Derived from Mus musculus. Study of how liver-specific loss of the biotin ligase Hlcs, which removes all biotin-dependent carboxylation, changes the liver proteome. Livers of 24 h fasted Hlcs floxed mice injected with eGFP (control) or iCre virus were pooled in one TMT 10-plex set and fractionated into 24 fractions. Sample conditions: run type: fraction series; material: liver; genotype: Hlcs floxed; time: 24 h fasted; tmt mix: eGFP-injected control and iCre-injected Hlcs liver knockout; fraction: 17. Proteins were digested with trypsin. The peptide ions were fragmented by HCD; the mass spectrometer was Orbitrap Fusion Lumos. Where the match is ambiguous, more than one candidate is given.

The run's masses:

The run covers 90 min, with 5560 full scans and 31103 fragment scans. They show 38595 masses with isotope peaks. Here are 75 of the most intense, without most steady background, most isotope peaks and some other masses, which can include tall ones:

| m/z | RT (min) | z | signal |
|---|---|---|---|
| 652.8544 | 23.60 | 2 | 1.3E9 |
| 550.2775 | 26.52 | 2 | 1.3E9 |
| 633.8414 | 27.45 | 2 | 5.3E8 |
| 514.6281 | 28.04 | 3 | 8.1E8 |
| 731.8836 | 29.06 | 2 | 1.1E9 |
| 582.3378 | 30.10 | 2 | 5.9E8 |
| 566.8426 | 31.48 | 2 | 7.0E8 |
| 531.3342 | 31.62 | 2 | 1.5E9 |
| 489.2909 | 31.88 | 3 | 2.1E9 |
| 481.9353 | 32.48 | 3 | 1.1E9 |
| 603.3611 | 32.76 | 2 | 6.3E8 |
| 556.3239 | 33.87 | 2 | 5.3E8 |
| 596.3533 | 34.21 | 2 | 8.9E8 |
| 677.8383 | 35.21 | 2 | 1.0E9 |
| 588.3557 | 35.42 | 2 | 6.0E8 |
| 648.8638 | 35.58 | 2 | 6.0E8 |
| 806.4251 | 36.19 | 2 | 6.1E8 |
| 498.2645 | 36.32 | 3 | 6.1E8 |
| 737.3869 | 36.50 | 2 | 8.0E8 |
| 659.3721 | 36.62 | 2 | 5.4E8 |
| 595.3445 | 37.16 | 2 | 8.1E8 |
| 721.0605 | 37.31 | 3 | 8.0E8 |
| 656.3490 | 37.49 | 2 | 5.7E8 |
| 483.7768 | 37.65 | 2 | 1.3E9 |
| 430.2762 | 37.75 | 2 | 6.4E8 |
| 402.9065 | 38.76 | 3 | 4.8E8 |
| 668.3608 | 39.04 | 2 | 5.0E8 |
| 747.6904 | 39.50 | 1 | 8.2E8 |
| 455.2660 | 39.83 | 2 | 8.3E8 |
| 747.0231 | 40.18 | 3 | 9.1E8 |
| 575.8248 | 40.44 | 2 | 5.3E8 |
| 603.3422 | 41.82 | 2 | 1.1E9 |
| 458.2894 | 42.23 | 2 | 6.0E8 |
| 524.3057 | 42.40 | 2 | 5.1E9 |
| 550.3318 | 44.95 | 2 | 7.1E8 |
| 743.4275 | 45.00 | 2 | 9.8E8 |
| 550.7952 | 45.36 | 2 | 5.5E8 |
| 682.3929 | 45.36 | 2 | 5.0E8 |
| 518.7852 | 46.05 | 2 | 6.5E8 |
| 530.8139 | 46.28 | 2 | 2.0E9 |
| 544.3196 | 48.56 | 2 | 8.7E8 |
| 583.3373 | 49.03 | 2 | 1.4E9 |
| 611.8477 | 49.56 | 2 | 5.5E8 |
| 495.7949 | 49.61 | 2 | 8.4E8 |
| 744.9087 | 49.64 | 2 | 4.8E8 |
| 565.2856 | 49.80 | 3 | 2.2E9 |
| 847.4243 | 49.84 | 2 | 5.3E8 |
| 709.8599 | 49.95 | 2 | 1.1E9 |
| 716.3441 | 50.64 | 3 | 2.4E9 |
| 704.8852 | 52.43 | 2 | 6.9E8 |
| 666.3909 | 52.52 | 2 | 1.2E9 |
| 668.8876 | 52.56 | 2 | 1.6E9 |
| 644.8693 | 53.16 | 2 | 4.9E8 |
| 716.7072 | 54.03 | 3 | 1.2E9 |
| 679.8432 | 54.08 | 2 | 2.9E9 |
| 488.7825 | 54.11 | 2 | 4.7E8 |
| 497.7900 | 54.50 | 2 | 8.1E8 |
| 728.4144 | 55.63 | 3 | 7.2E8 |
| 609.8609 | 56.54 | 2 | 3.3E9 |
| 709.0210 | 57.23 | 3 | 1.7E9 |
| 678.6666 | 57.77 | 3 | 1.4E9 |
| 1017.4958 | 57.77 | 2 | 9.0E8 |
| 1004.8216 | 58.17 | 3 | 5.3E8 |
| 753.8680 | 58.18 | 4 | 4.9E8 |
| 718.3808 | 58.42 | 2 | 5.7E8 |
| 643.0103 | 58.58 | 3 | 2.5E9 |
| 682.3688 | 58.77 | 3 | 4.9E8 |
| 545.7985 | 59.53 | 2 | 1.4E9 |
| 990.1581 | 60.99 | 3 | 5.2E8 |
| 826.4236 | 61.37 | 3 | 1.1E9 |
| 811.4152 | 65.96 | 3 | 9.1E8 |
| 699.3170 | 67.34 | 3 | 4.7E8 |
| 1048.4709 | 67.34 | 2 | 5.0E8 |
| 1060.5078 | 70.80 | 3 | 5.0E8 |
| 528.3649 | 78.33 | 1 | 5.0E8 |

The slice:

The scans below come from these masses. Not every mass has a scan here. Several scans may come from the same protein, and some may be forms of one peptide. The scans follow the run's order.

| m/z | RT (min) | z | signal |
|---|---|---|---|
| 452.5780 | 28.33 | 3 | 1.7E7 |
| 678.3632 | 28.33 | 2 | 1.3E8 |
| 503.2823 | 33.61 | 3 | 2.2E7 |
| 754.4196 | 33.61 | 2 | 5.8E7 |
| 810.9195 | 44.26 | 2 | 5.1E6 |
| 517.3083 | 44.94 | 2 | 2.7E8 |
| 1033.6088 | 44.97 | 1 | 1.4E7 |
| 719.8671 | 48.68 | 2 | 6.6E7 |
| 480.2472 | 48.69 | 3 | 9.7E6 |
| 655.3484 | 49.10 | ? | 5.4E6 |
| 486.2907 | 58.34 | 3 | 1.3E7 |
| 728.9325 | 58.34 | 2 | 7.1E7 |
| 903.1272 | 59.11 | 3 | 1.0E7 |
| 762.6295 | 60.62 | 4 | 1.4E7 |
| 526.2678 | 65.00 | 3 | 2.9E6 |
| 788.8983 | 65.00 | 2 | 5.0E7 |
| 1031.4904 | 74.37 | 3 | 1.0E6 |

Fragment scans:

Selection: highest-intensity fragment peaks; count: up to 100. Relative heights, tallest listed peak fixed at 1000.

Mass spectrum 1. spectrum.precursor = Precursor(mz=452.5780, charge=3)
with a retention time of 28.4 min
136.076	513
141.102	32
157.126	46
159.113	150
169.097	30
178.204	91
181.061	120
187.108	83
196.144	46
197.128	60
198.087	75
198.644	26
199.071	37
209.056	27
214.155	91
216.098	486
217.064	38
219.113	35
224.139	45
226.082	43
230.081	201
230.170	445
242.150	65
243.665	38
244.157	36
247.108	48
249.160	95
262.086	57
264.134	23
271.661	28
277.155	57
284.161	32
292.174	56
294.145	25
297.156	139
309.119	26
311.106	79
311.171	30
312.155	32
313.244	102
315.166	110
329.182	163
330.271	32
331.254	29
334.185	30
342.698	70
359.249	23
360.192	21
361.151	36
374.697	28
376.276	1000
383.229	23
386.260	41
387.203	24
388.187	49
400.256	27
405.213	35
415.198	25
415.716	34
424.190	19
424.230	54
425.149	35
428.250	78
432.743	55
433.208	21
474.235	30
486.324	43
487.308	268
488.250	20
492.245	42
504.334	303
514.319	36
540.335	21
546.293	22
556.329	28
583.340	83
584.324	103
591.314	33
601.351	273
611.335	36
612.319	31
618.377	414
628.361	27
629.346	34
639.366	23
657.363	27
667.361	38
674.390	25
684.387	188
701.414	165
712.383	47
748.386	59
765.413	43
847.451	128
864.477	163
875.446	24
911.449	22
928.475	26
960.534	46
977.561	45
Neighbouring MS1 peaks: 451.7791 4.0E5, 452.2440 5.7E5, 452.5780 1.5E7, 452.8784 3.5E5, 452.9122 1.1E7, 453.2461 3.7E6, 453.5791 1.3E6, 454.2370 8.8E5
Peptide matches:
- VSQLYM[+15.9949]NQK[+229.1629] (high, 99%)
From: Glycogen phosphorylase, liver form (Pygl, Q9ET01)
Peak identities:
ion	m/z
y1	376.28
y2	504.33
y3	618.38
y4	765.41
y5	928.48
b2	187.11
b3	315.17
b4	428.25
b5	591.31
y1-17	359.25
y2-18	486.32
y2-17	487.31
y2-17^2	244.16
y3-17	601.35
y4-64	701.41
y4-17	748.39
y4-17^2	374.70
y5-64	864.48
y5-17	911.45
y6-64	977.56
b2-18	169.10
b3-18	297.16
a2	159.11
a4	400.26
int(SQ-18)	198.09
int(QL-28)	214.16
int(SQ)	216.10
int(QL)	242.15
int(LY-28)	249.16
int(M[+15.9949]N)	262.09
int(LY)	277.16
int(YM[+15.9949])	311.11
int(SQL-18)	311.17
int(SQL)	329.18
int(QLY)	405.21
int(LYM[+15.9949])	424.19
int(YM[+15.9949]N)	425.15
int(SQLY)	492.25
Y immonium	136.08
cleaved tag	230.17

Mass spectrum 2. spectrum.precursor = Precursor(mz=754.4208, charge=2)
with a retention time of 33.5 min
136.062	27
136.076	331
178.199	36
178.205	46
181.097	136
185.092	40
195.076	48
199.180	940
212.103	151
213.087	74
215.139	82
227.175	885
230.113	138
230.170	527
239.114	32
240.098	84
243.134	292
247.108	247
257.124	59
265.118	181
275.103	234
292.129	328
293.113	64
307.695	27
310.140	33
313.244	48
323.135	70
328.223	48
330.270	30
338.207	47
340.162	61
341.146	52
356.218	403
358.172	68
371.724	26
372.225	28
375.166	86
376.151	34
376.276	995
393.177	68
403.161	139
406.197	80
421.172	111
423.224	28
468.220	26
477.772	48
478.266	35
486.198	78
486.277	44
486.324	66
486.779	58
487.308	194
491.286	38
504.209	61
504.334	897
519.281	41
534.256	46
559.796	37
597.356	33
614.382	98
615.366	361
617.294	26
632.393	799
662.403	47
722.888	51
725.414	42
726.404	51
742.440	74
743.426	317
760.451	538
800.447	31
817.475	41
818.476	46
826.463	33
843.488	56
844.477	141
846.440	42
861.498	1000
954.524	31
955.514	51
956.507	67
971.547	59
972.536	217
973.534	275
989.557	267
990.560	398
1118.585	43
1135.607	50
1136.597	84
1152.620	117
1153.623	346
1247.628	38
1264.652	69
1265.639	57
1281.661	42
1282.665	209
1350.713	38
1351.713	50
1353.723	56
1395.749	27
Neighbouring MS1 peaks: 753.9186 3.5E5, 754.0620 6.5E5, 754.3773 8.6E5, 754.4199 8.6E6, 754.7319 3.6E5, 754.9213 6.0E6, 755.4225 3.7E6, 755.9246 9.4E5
Peptide matches:
- ILEYQTQQQK[+229.1629] (high, 99%)
From: Peroxisomal acyl-coenzyme A oxidase 2 (Acox2, Q9QXD1)
Peak identities:
ion	m/z
y1	376.28
y2	504.33
y3	632.39
y4	760.45
y5	861.50
y6	989.56
y7	1152.62
y8	1281.66
b2	227.18
b3	356.22
b4	519.28
y2-18	486.32
y2-17	487.31
y3-18	614.38
y3-17	615.37
y4-18	742.44
y4-17	743.43
y5-18	843.49
y5-17	844.48
y6-18	971.55
y6-17	972.54
y6-18^2	486.28
b3-18	338.21
a2	199.18
a3	328.22
a4	491.29
int(QT-18)	212.10
int(LE-28)	215.14
int(QT)	230.11
int(LE)	243.13
int(QQ)	257.12
int(EY-28)	265.12
int(EY-18)	275.10
int(YQ)	292.13
int(EY)	293.11
int(QTQ-18)	340.16
int(QTQ)	358.17
int(YQT-18)	375.17
int(YQT)	393.18
int(EYQ-18)	403.16
int(LEY)	406.20
int(EYQ)	421.17
int(LEYQ)	534.26
Y immonium	136.08
cleaved tag	230.17

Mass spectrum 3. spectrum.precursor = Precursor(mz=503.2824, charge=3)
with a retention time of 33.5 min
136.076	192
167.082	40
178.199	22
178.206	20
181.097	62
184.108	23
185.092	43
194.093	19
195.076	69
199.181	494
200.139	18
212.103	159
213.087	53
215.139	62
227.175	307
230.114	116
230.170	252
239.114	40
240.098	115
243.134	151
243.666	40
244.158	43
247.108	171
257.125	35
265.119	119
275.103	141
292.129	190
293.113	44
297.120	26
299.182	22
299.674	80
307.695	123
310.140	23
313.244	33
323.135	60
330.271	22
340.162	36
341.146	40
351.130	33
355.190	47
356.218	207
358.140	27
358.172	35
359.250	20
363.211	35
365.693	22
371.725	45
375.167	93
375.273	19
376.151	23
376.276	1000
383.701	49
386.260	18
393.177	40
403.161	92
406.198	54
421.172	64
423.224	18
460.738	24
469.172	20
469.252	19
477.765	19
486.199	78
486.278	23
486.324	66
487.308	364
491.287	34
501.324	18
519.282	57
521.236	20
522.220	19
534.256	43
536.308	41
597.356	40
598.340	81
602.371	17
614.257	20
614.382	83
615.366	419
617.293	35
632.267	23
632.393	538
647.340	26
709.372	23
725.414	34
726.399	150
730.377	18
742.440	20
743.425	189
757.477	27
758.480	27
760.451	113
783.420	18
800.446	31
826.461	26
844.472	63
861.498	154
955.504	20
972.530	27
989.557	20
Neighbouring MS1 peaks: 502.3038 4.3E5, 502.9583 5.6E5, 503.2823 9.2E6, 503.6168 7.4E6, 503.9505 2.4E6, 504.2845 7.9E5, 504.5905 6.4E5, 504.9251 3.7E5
The same neutral mass as scan 2, at another charge and at about the same time. Recurring here: that scan's b2, b3, b4, y1, y3, y4, y5 and y6.
Peptide matches:
- ILEYQTQQQK[+229.1629] (high, 99%)
From: Peroxisomal acyl-coenzyme A oxidase 2 (Acox2, Q9QXD1)
Peak identities:
ion	m/z
y1	376.28
y3	632.39
y4	760.45
y5	861.50
y6	989.56
b2	227.18
b3	356.22
b4	519.28
b5	647.34
y1-17	359.25
y2-18	486.32
y2-17	487.31
y2-17^2	244.16
y3-18	614.38
y3-17	615.37
y4-18	742.44
y4-17	743.43
y5-17	844.47
y6-17	972.53
y6-18^2	486.28
b6-18	730.38
a2	199.18
a4	491.29
int(QT-18)	212.10
int(LE-28)	215.14
int(QT)	230.11
int(LE)	243.13
int(QQ)	257.13
int(EY-28)	265.12
int(EY-18)	275.10
int(YQ)	292.13
int(EY)	293.11
int(QTQ-18)	340.16
int(QTQ)	358.17
int(YQT-18)	375.17
int(YQT)	393.18
int(EYQ-18)	403.16
int(LEY)	406.20
int(EYQ)	421.17
int(YQTQ)	521.24
int(EYQT)	522.22
int(LEYQ)	534.26
Y immonium	136.08
cleaved tag	230.17

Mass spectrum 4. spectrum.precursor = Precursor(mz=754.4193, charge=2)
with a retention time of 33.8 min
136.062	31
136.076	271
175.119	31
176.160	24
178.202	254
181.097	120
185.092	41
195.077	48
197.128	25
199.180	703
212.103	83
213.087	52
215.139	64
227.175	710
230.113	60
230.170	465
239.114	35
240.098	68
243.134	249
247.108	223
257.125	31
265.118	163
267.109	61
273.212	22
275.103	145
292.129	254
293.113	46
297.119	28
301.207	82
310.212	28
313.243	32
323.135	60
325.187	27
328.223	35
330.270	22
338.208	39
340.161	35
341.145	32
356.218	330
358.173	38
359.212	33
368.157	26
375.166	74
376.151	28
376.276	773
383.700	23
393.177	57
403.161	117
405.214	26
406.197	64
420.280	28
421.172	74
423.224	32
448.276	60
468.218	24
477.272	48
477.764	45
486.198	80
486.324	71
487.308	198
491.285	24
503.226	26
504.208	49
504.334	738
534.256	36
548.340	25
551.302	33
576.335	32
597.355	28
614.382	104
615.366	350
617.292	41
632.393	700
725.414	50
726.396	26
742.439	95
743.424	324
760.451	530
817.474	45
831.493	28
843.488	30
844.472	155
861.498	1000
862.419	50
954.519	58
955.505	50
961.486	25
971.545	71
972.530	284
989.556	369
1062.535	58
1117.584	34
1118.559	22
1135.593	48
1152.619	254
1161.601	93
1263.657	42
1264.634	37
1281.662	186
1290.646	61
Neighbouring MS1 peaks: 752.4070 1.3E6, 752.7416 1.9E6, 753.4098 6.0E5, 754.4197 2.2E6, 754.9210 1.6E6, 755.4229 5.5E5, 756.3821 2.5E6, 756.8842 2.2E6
Same neutral mass as scan 3, in a different charge state and at about the same time. Recurring here: that scan's b2, b3, y1, y3, y4, y5 and y6.
Peptide matches:
- ILEYQTQQQK[+229.1629] (high, 99%)
From: Peroxisomal acyl-coenzyme A oxidase 2 (Acox2, Q9QXD1)
Peak identities:
ion	m/z
y1	376.28
y2	504.33
y3	632.39
y4	760.45
y5	861.50
y6	989.56
y7	1152.62
y8	1281.66
b2	227.18
b3	356.22
y2-18	486.32
y2-17	487.31
y3-18	614.38
y3-17	615.37
y4-18	742.44
y4-17	743.42
y5-18	843.49
y5-17	844.47
y6-18	971.55
y6-17	972.53
y7-17	1135.59
y8-18	1263.66
y8-17	1264.63
b3-18	338.21
a2	199.18
a3	328.22
int(QT-18)	212.10
int(LE-28)	215.14
int(QT)	230.11
int(LE)	243.13
int(QQ)	257.13
int(EY-28)	265.12
int(EY-18)	275.10
int(YQ)	292.13
int(EY)	293.11
int(QTQ-18)	340.16
int(QTQ)	358.17
int(YQT-18)	375.17
int(YQT)	393.18
int(EYQ-18)	403.16
int(LEY)	406.20
int(EYQ)	421.17
int(LEYQ)	534.26
Y immonium	136.08
cleaved tag	230.17

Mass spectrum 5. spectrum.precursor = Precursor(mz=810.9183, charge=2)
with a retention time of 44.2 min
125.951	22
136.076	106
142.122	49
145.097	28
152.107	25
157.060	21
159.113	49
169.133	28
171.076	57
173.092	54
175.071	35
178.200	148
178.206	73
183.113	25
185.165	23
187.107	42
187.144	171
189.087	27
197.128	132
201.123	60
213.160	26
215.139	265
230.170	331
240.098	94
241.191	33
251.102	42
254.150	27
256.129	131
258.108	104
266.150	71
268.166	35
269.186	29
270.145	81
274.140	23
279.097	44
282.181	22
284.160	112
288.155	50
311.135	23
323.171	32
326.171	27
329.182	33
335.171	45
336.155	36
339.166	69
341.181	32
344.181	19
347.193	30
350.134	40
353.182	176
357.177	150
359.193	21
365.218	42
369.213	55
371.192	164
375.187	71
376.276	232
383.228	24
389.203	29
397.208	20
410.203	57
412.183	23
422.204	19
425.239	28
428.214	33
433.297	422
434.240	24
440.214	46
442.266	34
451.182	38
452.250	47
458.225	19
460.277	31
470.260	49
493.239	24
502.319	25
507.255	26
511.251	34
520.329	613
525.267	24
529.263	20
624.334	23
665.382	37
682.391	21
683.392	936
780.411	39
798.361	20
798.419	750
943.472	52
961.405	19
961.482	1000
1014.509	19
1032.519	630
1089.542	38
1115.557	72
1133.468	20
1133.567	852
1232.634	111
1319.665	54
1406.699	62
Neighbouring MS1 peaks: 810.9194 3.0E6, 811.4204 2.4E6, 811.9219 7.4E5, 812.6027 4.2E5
Peptide matches: unknown

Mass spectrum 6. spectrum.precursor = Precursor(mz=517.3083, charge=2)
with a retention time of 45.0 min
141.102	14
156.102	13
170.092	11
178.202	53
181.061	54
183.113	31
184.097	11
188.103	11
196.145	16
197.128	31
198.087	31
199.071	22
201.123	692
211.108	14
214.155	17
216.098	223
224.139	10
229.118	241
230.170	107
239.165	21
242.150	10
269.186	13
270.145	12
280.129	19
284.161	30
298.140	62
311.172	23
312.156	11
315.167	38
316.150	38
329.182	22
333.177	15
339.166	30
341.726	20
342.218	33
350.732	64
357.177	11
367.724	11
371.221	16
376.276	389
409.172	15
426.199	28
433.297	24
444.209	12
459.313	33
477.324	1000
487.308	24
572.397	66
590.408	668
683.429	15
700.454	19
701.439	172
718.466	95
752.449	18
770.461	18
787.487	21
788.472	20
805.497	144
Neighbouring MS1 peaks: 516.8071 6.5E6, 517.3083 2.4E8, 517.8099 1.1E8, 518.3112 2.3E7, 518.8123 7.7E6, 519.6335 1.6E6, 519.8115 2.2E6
Peptide matches:
- DLSQLTK[+229.1629] (high, 98%)
From: Glycogen phosphorylase, liver form (Pygl, Q9ET01) (or a close relative)
Peak identities:
ion	m/z
y1	376.28
y2	477.32
y3	590.41
y4	718.47
y5	805.50
b2	229.12
b3	316.15
b4	444.21
y2-18	459.31
y3-18	572.40
y4-18	700.45
y4-17	701.44
y4-18^2	350.73
y5-18	787.49
y5-17	788.47
b2-18	211.11
b3-18	298.14
b4-18	426.20
a2	201.12
int(SQ-28)	188.10
int(SQ-18)	198.09
int(QL-28)	214.16
int(SQ)	216.10
int(QL)	242.15
int(LSQ-18)	311.17
int(LSQ)	329.18
cleaved tag	230.17

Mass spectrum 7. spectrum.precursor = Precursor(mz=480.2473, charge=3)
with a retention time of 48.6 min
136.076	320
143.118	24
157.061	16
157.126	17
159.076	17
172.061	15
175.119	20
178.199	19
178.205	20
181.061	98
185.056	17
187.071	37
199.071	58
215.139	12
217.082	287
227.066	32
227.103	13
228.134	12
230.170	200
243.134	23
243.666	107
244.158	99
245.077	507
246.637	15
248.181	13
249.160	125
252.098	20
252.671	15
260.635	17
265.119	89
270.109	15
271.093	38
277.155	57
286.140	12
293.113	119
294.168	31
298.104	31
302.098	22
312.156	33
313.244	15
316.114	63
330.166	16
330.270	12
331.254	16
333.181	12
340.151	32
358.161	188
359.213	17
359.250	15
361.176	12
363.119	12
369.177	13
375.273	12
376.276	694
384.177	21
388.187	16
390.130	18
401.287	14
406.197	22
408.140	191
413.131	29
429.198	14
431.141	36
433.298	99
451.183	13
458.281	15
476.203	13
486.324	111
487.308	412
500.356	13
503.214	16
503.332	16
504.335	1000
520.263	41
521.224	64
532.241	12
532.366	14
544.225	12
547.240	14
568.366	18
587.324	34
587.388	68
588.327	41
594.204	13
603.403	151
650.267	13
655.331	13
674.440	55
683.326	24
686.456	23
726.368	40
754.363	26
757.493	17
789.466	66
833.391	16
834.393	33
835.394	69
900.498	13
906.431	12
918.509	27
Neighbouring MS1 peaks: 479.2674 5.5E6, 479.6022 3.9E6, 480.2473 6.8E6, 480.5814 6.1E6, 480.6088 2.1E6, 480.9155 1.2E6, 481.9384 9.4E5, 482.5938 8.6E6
Peptide matches:
- DELYEDAVQK[+229.1629] (high, 99%)
From: Peroxisomal acyl-coenzyme A oxidase 2 (Acox2, Q9QXD1)
Peak identities:
ion	m/z
y1	376.28
y2	504.34
y2^2	252.67
y3	603.40
y4	674.44
y5	789.47
y6	918.51
b2	245.08
b3	358.16
b4	521.22
b5	650.27
y1-17	359.25
y2-18	486.32
y2-17	487.31
y2-17^2	244.16
y6-18	900.50
b2-18	227.07
b3-18	340.15
b4-18	503.21
a2	217.08
a3	330.17
int(DA-28)	159.08
int(DA)	187.07
int(EL-28)	215.14
int(VQ)	228.13
int(EL)	243.13
int(LY-28)	249.16
int(YE-28)	265.12
int(LY)	277.16
int(DAV)	286.14
int(YE)	293.11
int(EDA-18)	298.10
int(EDA)	316.11
int(ELY-18)	388.19
int(YED-18)	390.13
int(ELY)	406.20
int(YED)	408.14
Y immonium	136.08
cleaved tag	230.17

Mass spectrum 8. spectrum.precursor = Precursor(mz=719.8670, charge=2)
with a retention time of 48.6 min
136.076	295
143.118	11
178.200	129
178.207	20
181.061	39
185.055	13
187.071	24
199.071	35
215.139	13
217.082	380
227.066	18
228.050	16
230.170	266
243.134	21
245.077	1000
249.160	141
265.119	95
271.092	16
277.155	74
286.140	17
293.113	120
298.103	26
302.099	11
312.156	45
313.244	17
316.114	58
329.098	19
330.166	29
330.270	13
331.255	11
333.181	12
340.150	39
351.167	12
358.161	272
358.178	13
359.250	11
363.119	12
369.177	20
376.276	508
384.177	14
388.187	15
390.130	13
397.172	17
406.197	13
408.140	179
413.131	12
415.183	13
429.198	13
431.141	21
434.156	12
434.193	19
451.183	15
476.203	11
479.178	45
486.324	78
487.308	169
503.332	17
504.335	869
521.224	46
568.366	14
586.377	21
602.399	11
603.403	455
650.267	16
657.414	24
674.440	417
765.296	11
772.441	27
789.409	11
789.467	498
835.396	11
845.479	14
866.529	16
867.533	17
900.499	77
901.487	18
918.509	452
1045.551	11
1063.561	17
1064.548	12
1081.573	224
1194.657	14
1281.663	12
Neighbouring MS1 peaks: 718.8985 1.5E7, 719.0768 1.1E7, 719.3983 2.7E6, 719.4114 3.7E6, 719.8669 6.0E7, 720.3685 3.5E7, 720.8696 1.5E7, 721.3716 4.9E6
Same neutral mass as scan 7, at another charge and at about the same time. Shared peaks include scan 7's b4, b5, y1, y2, y3, y4, y5 and y6.
Peptide matches:
- DELYEDAVQK[+229.1629] (high, 99%)
From: Peroxisomal acyl-coenzyme A oxidase 2 (Acox2, Q9QXD1)
Peak identities:
ion	m/z
y1	376.28
y2	504.34
y3	603.40
y4	674.44
y5	789.47
y6	918.51
y7	1081.57
y8	1194.66
b2	245.08
b3	358.16
b4	521.22
b5	650.27
b6	765.30
y1-17	359.25
y2-18	486.32
y2-17	487.31
y3-17	586.38
y4-17	657.41
y5-17	772.44
y6-18	900.50
y6-17	901.49
y7-18	1063.56
y7-17	1064.55
b2-18	227.07
b3-18	340.15
a2	217.08
a3	330.17
int(DA)	187.07
int(EL-28)	215.14
int(EL)	243.13
int(LY-28)	249.16
int(YE-28)	265.12
int(LY)	277.16
int(DAV)	286.14
int(YE)	293.11
int(EDA-18)	298.10
int(EDA)	316.11
int(ELY-18)	388.19
int(YED-18)	390.13
int(ELY)	406.20
int(YED)	408.14
int(EDAV)	415.18
int(YEDA)	479.18
Y immonium	136.08
cleaved tag	230.17

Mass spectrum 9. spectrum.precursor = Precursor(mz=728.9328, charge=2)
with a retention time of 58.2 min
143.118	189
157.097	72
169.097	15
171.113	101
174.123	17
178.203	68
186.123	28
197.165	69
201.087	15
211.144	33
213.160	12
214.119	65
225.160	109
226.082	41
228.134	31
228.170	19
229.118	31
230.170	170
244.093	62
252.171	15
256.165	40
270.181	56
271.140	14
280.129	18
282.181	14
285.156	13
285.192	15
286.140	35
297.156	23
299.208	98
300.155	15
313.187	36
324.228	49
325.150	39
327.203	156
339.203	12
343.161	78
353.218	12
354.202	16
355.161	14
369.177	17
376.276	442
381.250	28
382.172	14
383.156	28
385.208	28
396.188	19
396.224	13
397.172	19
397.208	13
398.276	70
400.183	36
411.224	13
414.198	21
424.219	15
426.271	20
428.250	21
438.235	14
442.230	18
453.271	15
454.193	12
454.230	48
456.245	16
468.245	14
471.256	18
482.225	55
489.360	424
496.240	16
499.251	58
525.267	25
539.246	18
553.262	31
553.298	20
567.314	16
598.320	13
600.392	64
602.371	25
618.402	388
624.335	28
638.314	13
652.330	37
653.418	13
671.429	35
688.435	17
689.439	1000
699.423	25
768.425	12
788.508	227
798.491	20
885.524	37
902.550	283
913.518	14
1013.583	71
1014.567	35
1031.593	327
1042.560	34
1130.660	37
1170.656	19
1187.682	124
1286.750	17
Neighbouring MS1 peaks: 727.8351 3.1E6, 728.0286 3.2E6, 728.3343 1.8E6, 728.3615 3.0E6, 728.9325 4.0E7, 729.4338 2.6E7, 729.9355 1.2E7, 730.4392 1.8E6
Peptide matches:
- GIVGVENVAELK[+229.1629] (high, 99%)
From: Glycogen phosphorylase, liver form (Pygl, Q9ET01)
Peak identities:
ion	m/z
y1	376.28
y2	489.36
y3	618.40
y4	689.44
y5	788.51
y6	902.55
y7	1031.59
y8	1130.66
y9	1187.68
y10	1286.75
b2	171.11
b3	270.18
b4	327.20
b5	426.27
b8	768.43
y3-18	600.39
y4-18	671.43
y6-17	885.52
y7-18	1013.58
y7-17	1014.57
y9-17	1170.66
b3-18	252.17
b7-17	652.33
a2	143.12
a4	299.21
a5	398.28
int(VG)	157.10
int(NV-28)	186.12
int(AE)	201.09
int(IV)	213.16
int(NV)	214.12
int(EN-18)	226.08
int(VE)	229.12
int(EN)	244.09
int(VGV)	256.17
int(NVA)	285.16
int(GVE)	286.14
int(VAE)	300.16
int(VEN-18)	325.15
int(VEN)	343.16
int(VGVE)	385.21
int(GVEN)	400.18
int(ENVA)	414.20
int(VENV)	442.23
cleaved tag	230.17

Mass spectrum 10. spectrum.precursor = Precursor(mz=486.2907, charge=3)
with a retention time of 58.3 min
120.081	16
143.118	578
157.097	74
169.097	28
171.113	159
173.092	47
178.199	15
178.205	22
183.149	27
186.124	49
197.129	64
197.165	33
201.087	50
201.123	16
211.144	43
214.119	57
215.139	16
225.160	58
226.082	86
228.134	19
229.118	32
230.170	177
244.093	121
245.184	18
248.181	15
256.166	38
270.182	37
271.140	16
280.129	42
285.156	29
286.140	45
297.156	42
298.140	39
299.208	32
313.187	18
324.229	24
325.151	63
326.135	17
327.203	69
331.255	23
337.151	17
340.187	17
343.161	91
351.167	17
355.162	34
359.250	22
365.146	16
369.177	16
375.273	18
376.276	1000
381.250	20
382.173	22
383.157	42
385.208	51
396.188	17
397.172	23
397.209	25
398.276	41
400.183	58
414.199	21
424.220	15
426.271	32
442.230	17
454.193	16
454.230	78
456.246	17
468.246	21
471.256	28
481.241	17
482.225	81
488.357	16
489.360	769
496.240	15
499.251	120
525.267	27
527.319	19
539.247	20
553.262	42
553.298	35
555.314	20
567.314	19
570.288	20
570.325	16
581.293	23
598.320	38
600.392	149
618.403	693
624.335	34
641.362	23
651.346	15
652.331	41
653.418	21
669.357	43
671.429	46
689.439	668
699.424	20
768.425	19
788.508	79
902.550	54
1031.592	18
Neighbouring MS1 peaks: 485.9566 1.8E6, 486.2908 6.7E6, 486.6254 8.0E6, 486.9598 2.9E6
Same neutral mass as scan 9, in a different charge state and at about the same time. Shared peaks include that scan's b8, y1, y2, y3, y4, y5, y6 and y7.
Peptide matches:
- GIVGVENVAELK[+229.1629] (high, 99%)
From: Glycogen phosphorylase, liver form (Pygl, Q9ET01)
Peak identities:
ion	m/z
y1	376.28
y2	489.36
y2^2	245.18
y3	618.40
y4	689.44
y5	788.51
y6	902.55
y7	1031.59
b2	171.11
b3	270.18
b4	327.20
b5	426.27
b6	555.31
b7	669.36
b8	768.43
y1-17	359.25
y3-18	600.39
y4-18	671.43
b7-18	651.35
b7-17	652.33
a2	143.12
a4	299.21
a5	398.28
a6	527.32
a7	641.36
int(VG)	157.10
int(AE-28)	173.09
int(NV-28)	186.12
int(AE)	201.09
int(VE-28)	201.12
int(NV)	214.12
int(EN-18)	226.08
int(VE)	229.12
int(EN)	244.09
int(VGV)	256.17
int(NVA)	285.16
int(GVE)	286.14
int(VEN-18)	325.15
int(VEN)	343.16
int(VGVE)	385.21
int(GVEN)	400.18
int(ENVA)	414.20
int(VENV)	442.23
cleaved tag	230.17

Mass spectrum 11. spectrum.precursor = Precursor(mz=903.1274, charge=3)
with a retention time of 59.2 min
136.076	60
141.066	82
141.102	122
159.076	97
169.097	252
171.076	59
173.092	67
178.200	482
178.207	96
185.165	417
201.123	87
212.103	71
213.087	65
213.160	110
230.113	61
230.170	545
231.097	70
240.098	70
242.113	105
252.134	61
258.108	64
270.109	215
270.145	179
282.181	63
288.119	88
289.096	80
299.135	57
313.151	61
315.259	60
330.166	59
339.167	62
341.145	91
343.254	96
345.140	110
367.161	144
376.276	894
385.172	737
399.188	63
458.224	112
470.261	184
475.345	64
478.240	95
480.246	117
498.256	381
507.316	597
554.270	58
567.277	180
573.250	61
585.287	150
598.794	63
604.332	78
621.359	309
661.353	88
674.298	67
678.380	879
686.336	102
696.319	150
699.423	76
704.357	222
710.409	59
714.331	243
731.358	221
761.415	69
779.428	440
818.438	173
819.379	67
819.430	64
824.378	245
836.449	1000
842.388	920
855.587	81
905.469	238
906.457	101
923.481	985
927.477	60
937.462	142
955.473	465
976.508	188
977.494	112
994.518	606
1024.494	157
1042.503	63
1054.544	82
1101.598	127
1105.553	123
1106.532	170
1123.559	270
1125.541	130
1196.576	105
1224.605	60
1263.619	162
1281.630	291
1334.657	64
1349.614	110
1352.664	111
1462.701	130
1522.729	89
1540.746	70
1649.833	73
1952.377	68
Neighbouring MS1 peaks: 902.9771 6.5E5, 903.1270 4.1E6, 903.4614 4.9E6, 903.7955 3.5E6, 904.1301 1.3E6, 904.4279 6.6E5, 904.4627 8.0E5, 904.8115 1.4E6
Peptide matches:
- VIPATDLSEQISTAGTEASGTGNMK[+229.1629] (high, 99%)
From: Glycogen phosphorylase, liver form (Pygl, Q9ET01)
Peak identities:
ion	m/z
y1	376.28
y2	507.32
y3	621.36
y4	678.38
y5	779.43
y6	836.45
y7	923.48
y8	994.52
y9	1123.56
y10	1224.61
y11	1281.63
y12	1352.66
y14	1540.75
b2	213.16
b7	710.41
b10	1054.54
y3-17	604.33
y4-17	661.35
y5-18	761.42
y6-18	818.44
y6-17	819.43
y7-18	905.47
y7-17	906.46
y8-18	976.51
y8-17	977.49
y9-18	1105.55
y9-17	1106.53
y11-18	1263.62
y12-18	1334.66
y14-18	1522.73
a2	185.17
int(GT-18)	141.07
int(PA-28)	141.10
int(GT)	159.08
int(PA)	169.10
int(AT)	173.09
int(LS)	201.12
int(TAG-18)	212.10
int(TE-18)	213.09
int(TAG)	230.11
int(TE)	231.10
int(EQ-18)	240.10
int(PAT-18)	252.13
int(EQ)	258.11
int(ATD-18)	270.11
int(PAT)	270.15
int(IPA)	282.18
int(ATD)	288.12
int(TDL)	330.17
int(SEQ)	345.14
int(PATD)	385.17
int(LSEQ)	458.22
int(PATDL)	498.26
int(PATDLS)	585.29
cleaved tag	230.17

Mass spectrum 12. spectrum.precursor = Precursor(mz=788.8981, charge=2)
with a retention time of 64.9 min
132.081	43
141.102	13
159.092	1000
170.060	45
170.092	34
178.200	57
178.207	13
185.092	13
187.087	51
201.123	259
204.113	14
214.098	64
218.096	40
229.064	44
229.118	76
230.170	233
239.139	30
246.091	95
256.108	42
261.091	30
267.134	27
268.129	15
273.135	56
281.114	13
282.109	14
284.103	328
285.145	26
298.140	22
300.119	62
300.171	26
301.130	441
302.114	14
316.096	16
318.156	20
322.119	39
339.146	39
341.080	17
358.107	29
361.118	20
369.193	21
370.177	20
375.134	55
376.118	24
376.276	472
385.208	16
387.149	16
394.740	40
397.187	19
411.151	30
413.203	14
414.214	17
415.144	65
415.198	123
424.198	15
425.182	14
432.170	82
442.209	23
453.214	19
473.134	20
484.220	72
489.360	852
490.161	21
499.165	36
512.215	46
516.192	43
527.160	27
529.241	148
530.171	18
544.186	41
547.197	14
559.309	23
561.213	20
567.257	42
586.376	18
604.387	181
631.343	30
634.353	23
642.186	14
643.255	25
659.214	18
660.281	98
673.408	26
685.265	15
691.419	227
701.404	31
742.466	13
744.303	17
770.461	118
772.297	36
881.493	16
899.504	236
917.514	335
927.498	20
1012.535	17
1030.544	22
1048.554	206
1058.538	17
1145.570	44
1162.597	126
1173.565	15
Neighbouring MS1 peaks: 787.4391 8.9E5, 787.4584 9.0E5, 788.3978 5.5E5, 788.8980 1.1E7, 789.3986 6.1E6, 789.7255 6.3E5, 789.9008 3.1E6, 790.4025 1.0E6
Peptide matches:
- DIWNMEPSDLK[+229.1629] (high, 99%)
From: Glycogen phosphorylase, liver form (Pygl, Q9ET01)
Peak identities:
ion	m/z
y1	376.28
y2	489.36
y3	604.39
y4	691.42
y5^2	394.74
y6	917.51
y7	1048.55
y8	1162.60
b2	229.12
b3	415.20
b4	529.24
b5	660.28
y3-18	586.38
y4-18	673.41
y5-18	770.46
y6-18	899.50
y7-18	1030.54
y8-17	1145.57
b3-18	397.19
b4-17	512.22
b5-17	643.26
b6-17	772.30
a2	201.12
int(PS)	185.09
int(NM-28)	218.10
int(NM)	246.09
int(ME)	261.09
int(WN-28)	273.14
int(PSD-18)	282.11
int(PSD)	300.12
int(IW)	300.17
int(WN)	301.13
int(NME)	375.13
int(PSDL)	413.20
int(IWN)	414.21
int(WNM)	432.17
int(WNME)	561.21
W immonium	159.09
cleaved tag	230.17

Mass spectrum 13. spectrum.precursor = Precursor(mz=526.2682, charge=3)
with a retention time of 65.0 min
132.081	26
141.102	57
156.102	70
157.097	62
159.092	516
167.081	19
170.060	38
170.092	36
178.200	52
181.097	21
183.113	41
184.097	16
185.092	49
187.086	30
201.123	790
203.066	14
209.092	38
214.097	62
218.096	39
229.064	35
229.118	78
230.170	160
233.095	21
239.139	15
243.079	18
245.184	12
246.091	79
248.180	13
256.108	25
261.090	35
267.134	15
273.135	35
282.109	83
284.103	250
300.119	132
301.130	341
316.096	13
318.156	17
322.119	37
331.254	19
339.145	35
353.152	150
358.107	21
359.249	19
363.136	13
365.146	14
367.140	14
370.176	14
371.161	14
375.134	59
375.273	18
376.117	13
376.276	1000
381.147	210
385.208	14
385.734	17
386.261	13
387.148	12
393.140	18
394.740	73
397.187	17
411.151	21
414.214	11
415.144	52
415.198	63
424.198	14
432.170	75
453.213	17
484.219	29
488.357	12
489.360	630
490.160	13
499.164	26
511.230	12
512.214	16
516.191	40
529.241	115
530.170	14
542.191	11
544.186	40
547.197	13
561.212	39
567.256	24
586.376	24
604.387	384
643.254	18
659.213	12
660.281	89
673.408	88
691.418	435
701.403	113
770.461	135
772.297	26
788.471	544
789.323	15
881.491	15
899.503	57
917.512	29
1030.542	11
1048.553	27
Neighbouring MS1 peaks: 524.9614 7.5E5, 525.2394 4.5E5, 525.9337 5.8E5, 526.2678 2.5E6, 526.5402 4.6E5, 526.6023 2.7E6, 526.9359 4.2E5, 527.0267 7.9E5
Same neutral mass as scan 12, in a different charge state and at about the same time. Shared peaks include that scan's b5, y1, y2, y3, y4, y5^2, y6 and y7.
Peptide matches:
- DIWNMEPSDLK[+229.1629] (high, 99%)
From: Glycogen phosphorylase, liver form (Pygl, Q9ET01)
Peak identities:
ion	m/z
y1	376.28
y2	489.36
y2^2	245.18
y3	604.39
y4	691.42
y5	788.47
y5^2	394.74
y6	917.51
y7	1048.55
b2	229.12
b3	415.20
b4	529.24
b5	660.28
b6	789.32
y1-17	359.25
y3-18	586.38
y4-18	673.41
y5-18	770.46
y5-18^2	385.73
y6-18	899.50
y7-18	1030.54
b3-18	397.19
b4-18	511.23
b4-17	512.21
b5-17	643.25
b6-17	772.30
a2	201.12
int(PS-28)	157.10
int(PS-18)	167.08
int(PS)	185.09
int(SD)	203.07
int(NM-28)	218.10
int(ME-28)	233.10
int(ME-18)	243.08
int(NM)	246.09
int(ME)	261.09
int(WN-28)	273.14
int(PSD-18)	282.11
int(PSD)	300.12
int(WN)	301.13
int(NME)	375.13
int(IWN)	414.21
int(WNM)	432.17
int(WNME)	561.21
W immonium	159.09
cleaved tag	230.17

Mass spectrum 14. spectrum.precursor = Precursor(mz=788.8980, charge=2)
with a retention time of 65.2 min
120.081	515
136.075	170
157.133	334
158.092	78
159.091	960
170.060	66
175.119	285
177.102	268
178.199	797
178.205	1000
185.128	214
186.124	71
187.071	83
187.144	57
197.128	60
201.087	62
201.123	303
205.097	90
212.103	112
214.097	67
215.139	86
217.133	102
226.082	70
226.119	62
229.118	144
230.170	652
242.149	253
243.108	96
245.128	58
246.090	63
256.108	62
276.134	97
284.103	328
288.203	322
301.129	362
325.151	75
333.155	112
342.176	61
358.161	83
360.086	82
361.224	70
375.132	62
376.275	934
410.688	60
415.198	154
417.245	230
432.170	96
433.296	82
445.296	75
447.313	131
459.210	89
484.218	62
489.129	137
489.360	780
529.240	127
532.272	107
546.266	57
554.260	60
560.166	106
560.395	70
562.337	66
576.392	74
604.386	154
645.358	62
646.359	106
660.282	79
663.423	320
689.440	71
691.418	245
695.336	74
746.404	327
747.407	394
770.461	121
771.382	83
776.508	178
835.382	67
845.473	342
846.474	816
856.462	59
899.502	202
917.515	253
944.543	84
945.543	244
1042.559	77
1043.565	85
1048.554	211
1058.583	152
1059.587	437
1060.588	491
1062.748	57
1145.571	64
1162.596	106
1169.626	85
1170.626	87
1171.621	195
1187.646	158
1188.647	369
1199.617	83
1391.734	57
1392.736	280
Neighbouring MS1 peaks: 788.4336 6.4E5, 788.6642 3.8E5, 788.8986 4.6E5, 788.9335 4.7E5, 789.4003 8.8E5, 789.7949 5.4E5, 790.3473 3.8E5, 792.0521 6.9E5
The same precursor as scan 12 and at about the same time. Shared peaks include scan 12's b5, y1, y2, y3, y4, y6, y7 and y8.
Peptide matches:
- DIWNMEPSDLK[+229.1629] (high, 99%)
From: Glycogen phosphorylase, liver form (Pygl, Q9ET01)
Peak identities:
ion	m/z
y1	376.28
y2	489.36
y3	604.39
y4	691.42
y6	917.52
y7	1048.55
y8	1162.60
b2	229.12
b3	415.20
b4	529.24
b5	660.28
y5-18	770.46
y6-18	899.50
y8-17	1145.57
a2	201.12
int(NME)	375.13
int(WNM)	432.17
W immonium	159.09
cleaved tag	230.17

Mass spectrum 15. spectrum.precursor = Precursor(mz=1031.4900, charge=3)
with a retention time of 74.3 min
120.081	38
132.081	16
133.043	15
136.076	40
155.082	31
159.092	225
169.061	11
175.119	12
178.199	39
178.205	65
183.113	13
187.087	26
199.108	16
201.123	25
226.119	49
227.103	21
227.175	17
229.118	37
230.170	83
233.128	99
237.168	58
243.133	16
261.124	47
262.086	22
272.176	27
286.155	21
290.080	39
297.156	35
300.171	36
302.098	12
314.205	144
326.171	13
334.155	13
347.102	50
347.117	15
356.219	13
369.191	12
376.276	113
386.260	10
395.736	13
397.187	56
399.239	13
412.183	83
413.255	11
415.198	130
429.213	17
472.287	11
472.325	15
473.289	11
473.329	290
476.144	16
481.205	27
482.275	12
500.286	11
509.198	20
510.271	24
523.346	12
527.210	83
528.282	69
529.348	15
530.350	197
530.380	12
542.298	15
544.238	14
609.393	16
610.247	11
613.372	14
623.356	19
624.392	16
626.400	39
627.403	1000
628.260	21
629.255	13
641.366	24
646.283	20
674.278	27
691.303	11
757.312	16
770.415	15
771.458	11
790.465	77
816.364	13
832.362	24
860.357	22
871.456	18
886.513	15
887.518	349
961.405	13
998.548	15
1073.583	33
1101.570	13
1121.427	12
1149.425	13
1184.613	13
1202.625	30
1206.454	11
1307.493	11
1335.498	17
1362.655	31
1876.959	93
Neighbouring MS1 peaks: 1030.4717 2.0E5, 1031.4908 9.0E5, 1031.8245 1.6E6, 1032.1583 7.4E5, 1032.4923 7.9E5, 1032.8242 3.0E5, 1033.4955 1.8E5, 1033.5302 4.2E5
Peptide matches:
- EVWLLETPQADDFWC[+57.0215]EGEPYPGPK[+229.1629] (high, 99%)
From: 2-aminoethanethiol dioxygenase (Ado, Q6PDY2)
Peak identities:
ion	m/z
y1	376.28
y2	473.33
y2^2	237.17
y3	530.35
y4	627.40
y4^2	314.21
y5	790.47
y5^2	395.74
y6	887.52
y8	1073.58
y9	1202.63
y10	1362.66
b2	229.12
b3	415.20
b4	528.28
b5	641.37
b6	770.42
b7	871.46
y4-18	609.39
y7-18	998.55
y9-18	1184.61
b3-18	397.19
b4-18	510.27
b5-18	623.36
a2	201.12
a4	500.29
a5	613.37
int(PG)	155.08
int(TP)	199.11
int(PQ)	226.12
int(EP)	227.10
int(LL)	227.18
int(PY-28)	233.13
int(LE)	243.13
int(PY)	261.12
int(C[+57.0215]E-28)	262.09
int(WL-28)	272.18
int(VW)	286.16
int(C[+57.0215]E)	290.08
int(PQA)	297.16
int(WL)	300.17
int(ADD)	302.10
int(FW)	334.16
int(C[+57.0215]EG)	347.10
int(WC[+57.0215])	347.12
int(LLE)	356.22
int(VWL)	399.24
int(PQAD)	412.18
int(WLL)	413.26
int(C[+57.0215]EGE)	476.14
int(PQADD)	527.21
int(WLLE)	542.30
int(PQADDF)	674.28
F immonium	120.08
C(cam) immonium	133.04
Y immonium	136.08
W immonium	159.09
cleaved tag	230.17

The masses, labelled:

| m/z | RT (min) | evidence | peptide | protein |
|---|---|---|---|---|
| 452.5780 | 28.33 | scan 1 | VSQLYM[+15.9949]NQK[+229.1629] | Pygl |
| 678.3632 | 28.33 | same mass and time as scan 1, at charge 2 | VSQLYM[+15.9949]NQK[+229.1629] | Pygl |
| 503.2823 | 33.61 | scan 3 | ILEYQTQQQK[+229.1629] | Acox2 |
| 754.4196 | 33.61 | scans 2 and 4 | ILEYQTQQQK[+229.1629] | Acox2 |
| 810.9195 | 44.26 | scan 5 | unlabelled | - |
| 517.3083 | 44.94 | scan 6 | DLSQLTK[+229.1629] | Pygl (or a close relative) |
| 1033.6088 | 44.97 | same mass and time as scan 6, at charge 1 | DLSQLTK[+229.1629] | Pygl (or a close relative) |
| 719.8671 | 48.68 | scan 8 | DELYEDAVQK[+229.1629] | Acox2 |
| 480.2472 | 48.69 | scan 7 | DELYEDAVQK[+229.1629] | Acox2 |
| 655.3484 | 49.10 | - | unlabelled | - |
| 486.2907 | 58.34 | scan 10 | GIVGVENVAELK[+229.1629] | Pygl |
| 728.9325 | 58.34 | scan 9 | GIVGVENVAELK[+229.1629] | Pygl |
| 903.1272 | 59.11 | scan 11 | VIPATDLSEQISTAGTEASGTGNMK[+229.1629] | Pygl |
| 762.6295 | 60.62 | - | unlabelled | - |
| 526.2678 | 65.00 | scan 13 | DIWNMEPSDLK[+229.1629] | Pygl |
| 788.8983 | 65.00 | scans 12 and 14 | DIWNMEPSDLK[+229.1629] | Pygl |
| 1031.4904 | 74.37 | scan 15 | EVWLLETPQADDFWC[+57.0215]EGEPYPGPK[+229.1629] | Ado |

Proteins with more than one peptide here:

- Scans 1, 6, 9, 10, 11, 12, 13 and 14: 5 peptides of Glycogen phosphorylase, liver form (Pygl, Q9ET01). These scans cover residues 18-29, 515-521, 657-681, 788-796 and 824-834 of its 850 residues. 1 of the peptides could also come from a close relative.
- Scans 2, 3, 4, 7 and 8: 2 peptides of Peroxisomal acyl-coenzyme A oxidase 2 (Acox2, Q9QXD1). These scans cover residues 74-83 and 337-346 of its 681 residues.